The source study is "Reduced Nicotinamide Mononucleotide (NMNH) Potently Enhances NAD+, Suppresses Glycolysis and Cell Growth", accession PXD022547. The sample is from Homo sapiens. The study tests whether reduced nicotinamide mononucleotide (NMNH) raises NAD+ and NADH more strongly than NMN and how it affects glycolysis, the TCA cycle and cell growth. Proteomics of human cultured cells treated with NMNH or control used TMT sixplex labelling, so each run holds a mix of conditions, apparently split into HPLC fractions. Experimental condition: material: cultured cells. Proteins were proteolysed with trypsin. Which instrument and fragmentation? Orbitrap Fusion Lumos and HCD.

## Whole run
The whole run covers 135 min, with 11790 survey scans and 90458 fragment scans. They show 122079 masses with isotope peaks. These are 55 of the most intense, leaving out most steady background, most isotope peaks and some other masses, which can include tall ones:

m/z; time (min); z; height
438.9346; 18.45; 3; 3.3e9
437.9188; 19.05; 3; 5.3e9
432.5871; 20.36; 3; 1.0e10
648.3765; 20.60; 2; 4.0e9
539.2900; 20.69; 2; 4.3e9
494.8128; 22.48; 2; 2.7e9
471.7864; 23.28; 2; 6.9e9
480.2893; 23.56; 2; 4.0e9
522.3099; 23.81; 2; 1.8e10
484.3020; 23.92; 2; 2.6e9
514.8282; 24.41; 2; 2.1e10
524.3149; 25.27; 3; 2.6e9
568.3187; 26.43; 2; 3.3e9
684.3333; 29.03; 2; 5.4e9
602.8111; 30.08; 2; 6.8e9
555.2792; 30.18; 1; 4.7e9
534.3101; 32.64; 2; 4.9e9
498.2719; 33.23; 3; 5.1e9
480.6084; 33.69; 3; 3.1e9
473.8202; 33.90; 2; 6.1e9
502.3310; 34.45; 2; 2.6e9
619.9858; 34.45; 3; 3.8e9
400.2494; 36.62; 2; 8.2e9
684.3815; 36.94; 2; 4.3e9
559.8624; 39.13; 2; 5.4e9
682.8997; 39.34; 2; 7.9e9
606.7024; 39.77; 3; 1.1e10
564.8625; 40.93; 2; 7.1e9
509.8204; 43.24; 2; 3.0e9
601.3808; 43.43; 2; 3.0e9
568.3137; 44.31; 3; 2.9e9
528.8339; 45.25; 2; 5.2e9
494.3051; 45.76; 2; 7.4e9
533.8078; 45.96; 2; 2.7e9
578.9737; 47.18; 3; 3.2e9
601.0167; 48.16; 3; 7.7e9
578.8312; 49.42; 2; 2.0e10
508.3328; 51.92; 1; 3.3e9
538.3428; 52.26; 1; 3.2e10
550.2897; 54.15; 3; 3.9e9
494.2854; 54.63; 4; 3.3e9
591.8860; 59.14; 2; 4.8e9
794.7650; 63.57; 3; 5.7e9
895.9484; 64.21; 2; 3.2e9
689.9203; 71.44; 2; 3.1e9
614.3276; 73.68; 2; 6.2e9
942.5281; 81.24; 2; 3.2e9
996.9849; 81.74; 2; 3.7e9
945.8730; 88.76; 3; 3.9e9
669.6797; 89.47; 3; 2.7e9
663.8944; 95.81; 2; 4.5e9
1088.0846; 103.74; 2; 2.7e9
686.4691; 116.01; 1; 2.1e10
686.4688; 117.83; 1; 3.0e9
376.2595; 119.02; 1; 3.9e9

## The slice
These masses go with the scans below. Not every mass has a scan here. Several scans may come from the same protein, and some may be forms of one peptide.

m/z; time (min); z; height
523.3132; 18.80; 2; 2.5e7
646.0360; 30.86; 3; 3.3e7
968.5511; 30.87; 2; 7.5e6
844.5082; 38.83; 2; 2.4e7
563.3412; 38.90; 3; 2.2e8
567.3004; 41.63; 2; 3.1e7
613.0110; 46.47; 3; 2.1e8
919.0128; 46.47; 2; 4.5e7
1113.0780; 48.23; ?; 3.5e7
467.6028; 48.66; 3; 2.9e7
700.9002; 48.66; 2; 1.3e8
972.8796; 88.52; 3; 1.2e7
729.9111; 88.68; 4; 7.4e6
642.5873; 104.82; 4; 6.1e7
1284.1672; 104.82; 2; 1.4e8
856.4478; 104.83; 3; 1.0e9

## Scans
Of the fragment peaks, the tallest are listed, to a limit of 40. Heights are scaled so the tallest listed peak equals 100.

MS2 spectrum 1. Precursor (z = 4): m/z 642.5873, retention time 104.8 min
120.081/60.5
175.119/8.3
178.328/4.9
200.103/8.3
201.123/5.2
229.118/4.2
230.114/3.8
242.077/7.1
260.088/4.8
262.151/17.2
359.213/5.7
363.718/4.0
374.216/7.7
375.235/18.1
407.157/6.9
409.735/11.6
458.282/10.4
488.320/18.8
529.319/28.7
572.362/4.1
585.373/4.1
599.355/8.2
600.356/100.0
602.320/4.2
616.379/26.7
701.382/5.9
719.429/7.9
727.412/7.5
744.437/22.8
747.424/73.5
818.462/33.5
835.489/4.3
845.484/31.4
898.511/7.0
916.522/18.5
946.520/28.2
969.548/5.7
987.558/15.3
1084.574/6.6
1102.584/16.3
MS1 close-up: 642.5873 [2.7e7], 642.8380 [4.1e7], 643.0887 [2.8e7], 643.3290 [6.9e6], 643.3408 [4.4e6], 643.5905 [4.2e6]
Annotation: {"imm(F)": 120.081, "y1": 175.119, "internal AQ": 200.103, "internal LS": 201.123, "internal DL": 229.118, "internal TQ": 230.114, "internal GSD-H2O": 242.077, "internal GSD": 260.088, "y2": 262.151, "b1": 359.213, "y6-H2O^2": 363.718, "y3": 375.235, "internal FGSD": 407.157, "b2": 458.282, "y4": 488.320, "b3": 529.319, "a4": 572.362, "y5-NH3": 599.355, "b4": 600.356, "y5": 616.379, "a5": 719.429, "y6-NH3": 727.412, "y6": 744.437, "b5": 747.424, "b6": 818.462, "y7": 845.484, "y8-H2O": 898.511, "y8": 916.522, "b7": 946.520, "y9-H2O": 969.548, "y9": 987.558, "y10-H2O": 1084.574, "y10": 1102.584}
Candidates:
1. [+229.1629]-EVAAFAQFGSDLDAATQQLLSR	secure
From: ATP synthase F(1) complex subunit alpha, mitochondrial (ATP5F1A, P25705)

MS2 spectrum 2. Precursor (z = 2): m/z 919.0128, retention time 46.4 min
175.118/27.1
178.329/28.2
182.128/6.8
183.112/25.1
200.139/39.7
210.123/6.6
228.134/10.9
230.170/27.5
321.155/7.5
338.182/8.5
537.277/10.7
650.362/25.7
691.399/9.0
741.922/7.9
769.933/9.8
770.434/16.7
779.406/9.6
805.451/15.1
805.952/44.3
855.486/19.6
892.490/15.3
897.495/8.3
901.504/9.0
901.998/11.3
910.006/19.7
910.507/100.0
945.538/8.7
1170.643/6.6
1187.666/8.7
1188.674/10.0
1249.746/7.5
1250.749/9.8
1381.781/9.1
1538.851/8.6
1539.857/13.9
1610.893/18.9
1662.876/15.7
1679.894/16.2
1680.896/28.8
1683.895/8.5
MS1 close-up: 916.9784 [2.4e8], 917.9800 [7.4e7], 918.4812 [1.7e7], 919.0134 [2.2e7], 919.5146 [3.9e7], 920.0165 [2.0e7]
Annotation: {"y1": 175.118, "a2": 200.139, "b2-H2O": 210.123, "b2": 228.134, "tag ion": 230.170, "y2-NH3": 321.155, "y2": 338.182, "y4": 537.277, "y5": 650.362, "b12-NH3^2": 741.922, "y11^2": 769.933, "y11^2 isotope": 770.434, "y6": 779.406, "y12^2": 805.451, "y7": 892.490, "prec-H2O^2": 910.006, "prec-NH3^2": 910.507, "b7": 945.538, "b9-NH3": 1170.643, "b9": 1187.666, "b9 isotope": 1188.674, "y8": 1249.746, "y8 isotope": 1250.749, "y11": 1538.851, "y11 isotope": 1539.857}
Candidates:
1. QVAGTMK[+229.1629]LELAQYR	secure
From: ATP synthase F(1) complex subunit alpha, mitochondrial (ATP5F1A, P25705)

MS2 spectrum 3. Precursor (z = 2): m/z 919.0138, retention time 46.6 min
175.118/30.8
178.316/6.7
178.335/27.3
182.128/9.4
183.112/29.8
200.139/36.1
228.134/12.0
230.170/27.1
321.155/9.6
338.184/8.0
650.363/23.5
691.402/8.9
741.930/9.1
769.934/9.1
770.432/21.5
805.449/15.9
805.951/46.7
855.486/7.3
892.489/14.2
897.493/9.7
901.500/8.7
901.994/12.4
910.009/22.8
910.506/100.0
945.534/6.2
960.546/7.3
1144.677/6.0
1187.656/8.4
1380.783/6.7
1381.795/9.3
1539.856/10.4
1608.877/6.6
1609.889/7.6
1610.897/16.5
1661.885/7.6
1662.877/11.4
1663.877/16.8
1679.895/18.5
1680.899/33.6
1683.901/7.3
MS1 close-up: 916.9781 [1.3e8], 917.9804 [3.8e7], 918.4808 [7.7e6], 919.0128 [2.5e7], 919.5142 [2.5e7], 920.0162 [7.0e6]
Same precursor as scan 2 and at about the same time. Shared peaks include scan 2's b7, b9, y1, y2, y5, y7, y11^2 and y12^2.
Annotation: {"y1": 175.118, "a2": 200.139, "b2": 228.134, "tag ion": 230.170, "y2-NH3": 321.155, "y2": 338.184, "y5": 650.363, "y11^2": 769.934, "y12^2": 805.449, "y7": 892.489, "prec-H2O^2": 910.009, "prec-NH3^2": 910.506, "b7": 945.534, "b9": 1187.656, "y9": 1380.783, "y9 isotope": 1381.795, "y12": 1609.889, "b13": 1662.877, "b13 isotope": 1663.877}
Candidates:
1. QVAGTMK[+229.1629]LELAQYR	secure
From: ATP synthase F(1) complex subunit alpha, mitochondrial (ATP5F1A, P25705)

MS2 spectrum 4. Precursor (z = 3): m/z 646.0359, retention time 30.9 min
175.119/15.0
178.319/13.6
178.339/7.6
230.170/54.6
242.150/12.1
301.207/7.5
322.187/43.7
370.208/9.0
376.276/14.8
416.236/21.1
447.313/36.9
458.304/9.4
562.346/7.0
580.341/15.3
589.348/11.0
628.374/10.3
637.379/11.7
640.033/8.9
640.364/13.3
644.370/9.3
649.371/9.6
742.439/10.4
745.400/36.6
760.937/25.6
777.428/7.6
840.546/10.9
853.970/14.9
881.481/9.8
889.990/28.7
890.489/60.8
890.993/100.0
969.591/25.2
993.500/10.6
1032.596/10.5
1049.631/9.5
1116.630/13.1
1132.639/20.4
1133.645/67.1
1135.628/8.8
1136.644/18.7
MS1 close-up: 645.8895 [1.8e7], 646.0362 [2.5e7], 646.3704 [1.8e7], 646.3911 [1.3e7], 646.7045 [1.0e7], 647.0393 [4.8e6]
Annotation: {"tag ion": 230.170, "b1": 301.207, "y1": 376.276, "b2": 416.236, "y2": 447.313, "y3": 562.346, "b7^2": 580.341, "prec-H2O^3": 640.033, "prec-NH3^3": 640.364, "b8^2": 644.370, "y4": 649.371, "b10^2": 745.400, "y10^2": 760.937, "y5": 777.428, "y7": 993.500}
Candidates:
1. [+229.1629]-ADGK[+229.1629]ISEQSDAK[+229.1629]	secure
From: ATP synthase F(1) complex subunit alpha, mitochondrial (ATP5F1A, P25705)

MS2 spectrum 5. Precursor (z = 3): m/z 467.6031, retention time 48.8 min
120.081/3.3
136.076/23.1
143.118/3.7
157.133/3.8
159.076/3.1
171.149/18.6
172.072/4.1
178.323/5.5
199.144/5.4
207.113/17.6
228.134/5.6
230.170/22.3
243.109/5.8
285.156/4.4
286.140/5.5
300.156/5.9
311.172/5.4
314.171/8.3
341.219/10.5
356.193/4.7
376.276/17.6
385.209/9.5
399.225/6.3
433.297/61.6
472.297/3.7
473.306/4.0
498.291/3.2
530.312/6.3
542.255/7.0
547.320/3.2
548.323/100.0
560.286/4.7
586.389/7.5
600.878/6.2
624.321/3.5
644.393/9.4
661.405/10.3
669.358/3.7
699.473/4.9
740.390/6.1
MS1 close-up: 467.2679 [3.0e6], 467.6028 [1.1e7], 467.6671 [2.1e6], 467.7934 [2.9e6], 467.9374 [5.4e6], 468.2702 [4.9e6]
Annotation: {"a2": 171.149, "internal GN": 172.072, "b2": 199.144, "tag ion": 230.170, "internal GNA": 243.109, "internal LGN": 285.156, "internal VDA": 286.140, "internal DAL": 300.156, "b3": 314.171, "internal ALGN": 356.193, "y1": 376.276, "b4": 385.209, "internal VDAL": 399.225, "y2": 433.297, "b5": 498.291, "y3-H2O": 530.312, "y3": 548.323, "y4": 661.405, "b7": 669.358, "b8": 740.390}
Candidates:
1. VVDALGNAIDGK[+229.1629]	secure
From: ATP synthase F(1) complex subunit alpha, mitochondrial (ATP5F1A, P25705)

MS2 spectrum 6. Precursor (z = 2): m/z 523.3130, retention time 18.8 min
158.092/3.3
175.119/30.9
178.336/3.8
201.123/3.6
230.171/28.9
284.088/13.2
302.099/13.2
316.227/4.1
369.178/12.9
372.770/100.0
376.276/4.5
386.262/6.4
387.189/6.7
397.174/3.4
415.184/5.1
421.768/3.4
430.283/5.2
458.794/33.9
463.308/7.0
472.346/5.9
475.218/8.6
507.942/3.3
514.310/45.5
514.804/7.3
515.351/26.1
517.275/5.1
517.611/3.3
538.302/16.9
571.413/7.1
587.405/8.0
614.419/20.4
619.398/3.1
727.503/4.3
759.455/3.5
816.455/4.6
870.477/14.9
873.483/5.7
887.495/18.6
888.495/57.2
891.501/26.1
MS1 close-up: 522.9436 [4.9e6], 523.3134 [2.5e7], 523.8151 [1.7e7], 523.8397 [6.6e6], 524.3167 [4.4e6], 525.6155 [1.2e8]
Annotation: {"y1-NH3": 158.092, "y1": 175.119, "tag ion": 230.171, "b3-H2O": 284.088, "b3": 302.099, "y4^2": 372.770, "a4": 387.189, "b4-H2O": 397.174, "b4": 415.184, "y5-NH3^2": 421.768, "y5^2": 430.283, "y6^2": 458.794, "prec-H2O^2": 514.310, "prec-NH3^2": 514.804, "y2-NH3": 515.351, "y3-NH3": 614.419, "y4-NH3": 727.503}
Candidates:
1. EGDIVK[+229.1629]R	secure
From: ATP synthase F(1) complex subunit alpha, mitochondrial (ATP5F1A, P25705)

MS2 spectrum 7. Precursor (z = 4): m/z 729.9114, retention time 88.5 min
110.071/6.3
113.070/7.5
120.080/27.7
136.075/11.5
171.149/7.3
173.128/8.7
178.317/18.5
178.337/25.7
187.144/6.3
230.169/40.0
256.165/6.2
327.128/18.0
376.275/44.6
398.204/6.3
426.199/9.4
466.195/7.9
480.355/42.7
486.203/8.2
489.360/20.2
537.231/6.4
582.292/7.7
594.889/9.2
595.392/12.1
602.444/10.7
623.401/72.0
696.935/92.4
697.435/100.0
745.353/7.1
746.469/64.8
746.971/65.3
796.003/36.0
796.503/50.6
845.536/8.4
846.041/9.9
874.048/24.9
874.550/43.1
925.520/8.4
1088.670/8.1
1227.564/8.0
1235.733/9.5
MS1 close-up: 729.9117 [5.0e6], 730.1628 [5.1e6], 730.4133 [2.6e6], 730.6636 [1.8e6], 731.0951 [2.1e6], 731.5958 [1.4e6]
Annotation: {"imm(F)": 120.080, "tag ion": 230.169, "internal VGV": 256.165, "internal PDN": 327.128, "y1": 376.275, "internal PDNV": 426.199, "y4^2": 480.355, "b5-NH3": 486.203, "y2": 489.360, "internal PDNVGV": 582.292, "y6^2": 594.889, "y6^2 isotope": 595.392, "y3": 602.444, "y7^2": 623.401, "y8^2": 696.935, "y8^2 isotope": 697.435, "b7": 745.353, "y9^2": 746.469, "y9^2 isotope": 746.971, "y10^2": 796.003, "y10^2 isotope": 796.503, "y11^2": 845.536, "y11^2 isotope": 846.041, "y12^2": 874.048, "y12^2 isotope": 874.550, "b12": 1227.564}
Candidates:
1. GMSLNLEPDNVGVVVFGNDK[+229.1629]LIK[+229.1629]	secure
From: ATP synthase F(1) complex subunit alpha, mitochondrial (ATP5F1A, P25705)

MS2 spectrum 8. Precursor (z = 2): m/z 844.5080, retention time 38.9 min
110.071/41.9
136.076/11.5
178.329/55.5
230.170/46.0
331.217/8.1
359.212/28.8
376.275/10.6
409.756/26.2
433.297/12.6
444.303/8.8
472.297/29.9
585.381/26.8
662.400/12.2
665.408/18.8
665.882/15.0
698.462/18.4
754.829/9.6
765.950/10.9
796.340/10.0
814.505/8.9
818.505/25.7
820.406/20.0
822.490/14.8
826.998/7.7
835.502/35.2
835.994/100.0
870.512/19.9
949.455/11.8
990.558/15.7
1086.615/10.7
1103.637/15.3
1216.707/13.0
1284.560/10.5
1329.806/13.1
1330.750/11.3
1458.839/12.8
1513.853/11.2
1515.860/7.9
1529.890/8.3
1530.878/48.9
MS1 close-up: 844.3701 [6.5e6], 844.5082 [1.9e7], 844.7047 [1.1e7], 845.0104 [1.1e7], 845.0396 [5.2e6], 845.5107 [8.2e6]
Annotation: {"tag ion": 230.170, "a1": 331.217, "b1": 359.212, "y1": 376.275, "y5^2": 409.756, "y2": 433.297, "a2": 444.303, "b2": 472.297, "b3": 585.381, "y4": 662.400, "y10^2": 665.408, "b4": 698.462, "y5": 818.505, "prec-H2O^2": 835.502, "prec-NH3^2": 835.994, "b6": 870.512, "y7": 990.558, "y8-NH3": 1086.615, "y8": 1103.637, "y10": 1329.806}
Candidates:
1. [+229.1629]-ELIIGDRQTGK[+229.1629]	secure
From: ATP synthase F(1) complex subunit alpha, mitochondrial (ATP5F1A, P25705)

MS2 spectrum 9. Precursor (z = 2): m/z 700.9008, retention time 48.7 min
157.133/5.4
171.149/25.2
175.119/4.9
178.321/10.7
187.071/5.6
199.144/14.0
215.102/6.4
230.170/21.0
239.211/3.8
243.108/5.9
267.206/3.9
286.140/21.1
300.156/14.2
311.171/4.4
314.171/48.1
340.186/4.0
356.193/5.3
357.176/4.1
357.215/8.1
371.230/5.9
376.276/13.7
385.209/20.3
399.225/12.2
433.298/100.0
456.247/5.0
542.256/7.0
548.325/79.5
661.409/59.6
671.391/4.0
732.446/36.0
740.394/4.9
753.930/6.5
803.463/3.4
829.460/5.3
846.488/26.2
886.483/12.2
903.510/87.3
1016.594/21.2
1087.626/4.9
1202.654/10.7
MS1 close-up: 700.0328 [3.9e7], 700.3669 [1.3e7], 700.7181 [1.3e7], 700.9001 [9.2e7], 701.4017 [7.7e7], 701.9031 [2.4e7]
Same neutral mass as scan 5, in a different charge state and at about the same time. The peaks in common include that scan's b2, b3, b4, b8, y1, y2, y3 and y4.
Annotation: {"a2": 171.149, "internal DA": 187.071, "b2": 199.144, "internal VD": 215.102, "tag ion": 230.170, "internal GNA": 243.108, "internal VDA": 286.140, "internal DAL": 300.156, "b3": 314.171, "internal ALGN": 356.193, "internal DALG": 357.176, "a4": 357.215, "y1": 376.276, "b4": 385.209, "internal VDAL": 399.225, "y2": 433.298, "y3": 548.325, "y4": 661.409, "y5": 732.446, "b8": 740.394, "y6-NH3": 829.460, "y6": 846.488, "y7-NH3": 886.483, "y7": 903.510, "y8": 1016.594, "y9": 1087.626, "y10": 1202.654}
Candidates:
1. VVDALGNAIDGK[+229.1629]	secure
From: ATP synthase F(1) complex subunit alpha, mitochondrial (ATP5F1A, P25705)

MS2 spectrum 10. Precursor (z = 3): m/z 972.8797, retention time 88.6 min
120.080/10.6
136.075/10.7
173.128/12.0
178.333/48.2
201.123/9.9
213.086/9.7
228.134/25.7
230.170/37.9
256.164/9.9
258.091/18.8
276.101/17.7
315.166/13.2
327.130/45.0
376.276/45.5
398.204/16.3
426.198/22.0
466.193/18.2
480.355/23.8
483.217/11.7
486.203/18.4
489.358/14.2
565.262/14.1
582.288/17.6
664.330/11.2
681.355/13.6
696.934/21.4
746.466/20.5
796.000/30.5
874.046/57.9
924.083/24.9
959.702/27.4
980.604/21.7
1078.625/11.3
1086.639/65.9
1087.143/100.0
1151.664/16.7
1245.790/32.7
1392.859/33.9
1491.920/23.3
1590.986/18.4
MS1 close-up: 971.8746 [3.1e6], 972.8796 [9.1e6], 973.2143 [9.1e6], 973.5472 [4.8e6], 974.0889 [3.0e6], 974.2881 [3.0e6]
Same neutral mass as scan 7, at another charge and at about the same time. The peaks in common include that scan's y1, y2, y4^2, y8^2, y9^2, y10^2 and y12^2.
Annotation: {"imm(F)": 120.080, "internal SL-CO": 173.128, "internal SL": 201.123, "internal PD": 213.086, "internal LN": 228.134, "tag ion": 230.170, "internal VGV": 256.164, "b3-H2O": 258.091, "b3": 276.101, "internal SLN": 315.166, "internal PDN": 327.130, "y1": 376.276, "internal PDNV": 426.198, "y4^2": 480.355, "internal PDNVG": 483.217, "b5-NH3": 486.203, "y2": 489.358, "internal PDNVGV": 582.288, "y8^2": 696.934, "y9^2": 746.466, "y10^2": 796.000, "y12^2": 874.046, "y4": 959.702, "y14^2": 980.604, "y16^2": 1086.639, "y16^2 isotope": 1087.143, "y7": 1245.790, "y8": 1392.859, "y9": 1491.920, "y10": 1590.986}
Candidates:
1. GMSLNLEPDNVGVVVFGNDK[+229.1629]LIK[+229.1629]	secure
From: ATP synthase F(1) complex subunit alpha, mitochondrial (ATP5F1A, P25705)

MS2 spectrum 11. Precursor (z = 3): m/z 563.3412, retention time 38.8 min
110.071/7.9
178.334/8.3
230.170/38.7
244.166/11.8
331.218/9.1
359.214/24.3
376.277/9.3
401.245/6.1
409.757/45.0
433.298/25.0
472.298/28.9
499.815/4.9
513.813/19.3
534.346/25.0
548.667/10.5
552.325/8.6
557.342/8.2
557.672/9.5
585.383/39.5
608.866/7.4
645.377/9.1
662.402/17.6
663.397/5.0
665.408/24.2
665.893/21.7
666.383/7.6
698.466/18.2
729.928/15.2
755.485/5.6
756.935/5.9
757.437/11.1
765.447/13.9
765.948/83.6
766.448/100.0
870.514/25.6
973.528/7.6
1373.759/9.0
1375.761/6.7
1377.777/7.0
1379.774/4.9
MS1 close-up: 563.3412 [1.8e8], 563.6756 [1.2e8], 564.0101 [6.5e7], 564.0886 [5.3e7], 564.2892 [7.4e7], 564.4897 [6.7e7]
Same neutral mass as scan 8, at another charge and at about the same time. Recurring here: that scan's b3, b4, b6, y1, y2, y4, y5^2 and y10^2.
Annotation: {"tag ion": 230.170, "a1": 331.218, "b1": 359.214, "y1": 376.277, "y5-NH3^2": 401.245, "y5^2": 409.757, "y2": 433.298, "b2": 472.298, "b7^2": 513.813, "y3": 534.346, "y8^2": 552.325, "prec-H2O^3": 557.342, "prec-NH3^3": 557.672, "b3": 585.383, "y9^2": 608.866, "y4-NH3": 645.377, "y4": 662.402, "y10^2": 665.408, "b4": 698.466, "b5": 755.485, "b6": 870.514, "y7-NH3": 973.528}
Candidates:
1. [+229.1629]-ELIIGDRQTGK[+229.1629]	secure
From: ATP synthase F(1) complex subunit alpha, mitochondrial (ATP5F1A, P25705)

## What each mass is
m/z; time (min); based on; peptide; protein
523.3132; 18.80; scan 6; EGDIVK[+229.1629]R; ATP5F1A
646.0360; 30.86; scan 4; [+229.1629]-ADGK[+229.1629]ISEQSDAK[+229.1629]; ATP5F1A
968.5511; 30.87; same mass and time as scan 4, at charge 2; [+229.1629]-ADGK[+229.1629]ISEQSDAK[+229.1629]; ATP5F1A
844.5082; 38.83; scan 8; [+229.1629]-ELIIGDRQTGK[+229.1629]; ATP5F1A
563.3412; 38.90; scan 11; [+229.1629]-ELIIGDRQTGK[+229.1629]; ATP5F1A
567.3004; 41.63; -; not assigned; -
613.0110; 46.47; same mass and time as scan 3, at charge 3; QVAGTMK[+229.1629]LELAQYR; ATP5F1A
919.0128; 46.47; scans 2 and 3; QVAGTMK[+229.1629]LELAQYR; ATP5F1A
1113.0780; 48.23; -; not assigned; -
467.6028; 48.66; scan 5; VVDALGNAIDGK[+229.1629]; ATP5F1A
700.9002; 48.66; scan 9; VVDALGNAIDGK[+229.1629]; ATP5F1A
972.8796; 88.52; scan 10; GMSLNLEPDNVGVVVFGNDK[+229.1629]LIK[+229.1629]; ATP5F1A
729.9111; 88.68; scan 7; GMSLNLEPDNVGVVVFGNDK[+229.1629]LIK[+229.1629]; ATP5F1A
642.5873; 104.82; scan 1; [+229.1629]-EVAAFAQFGSDLDAATQQLLSR; ATP5F1A
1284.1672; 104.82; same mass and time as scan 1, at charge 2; [+229.1629]-EVAAFAQFGSDLDAATQQLLSR; ATP5F1A
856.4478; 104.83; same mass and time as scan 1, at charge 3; [+229.1629]-EVAAFAQFGSDLDAATQQLLSR; ATP5F1A

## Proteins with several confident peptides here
- Scans 1, 2, 3, 4, 5, 6, 7, 8, 9, 10 and 11: 7 peptides of ATP synthase F(1) complex subunit alpha, mitochondrial (ATP5F1A, P25705). These scans cover residues 104-133, 150-161, 208-218, 428-463 and 528-539 of its 553 residues.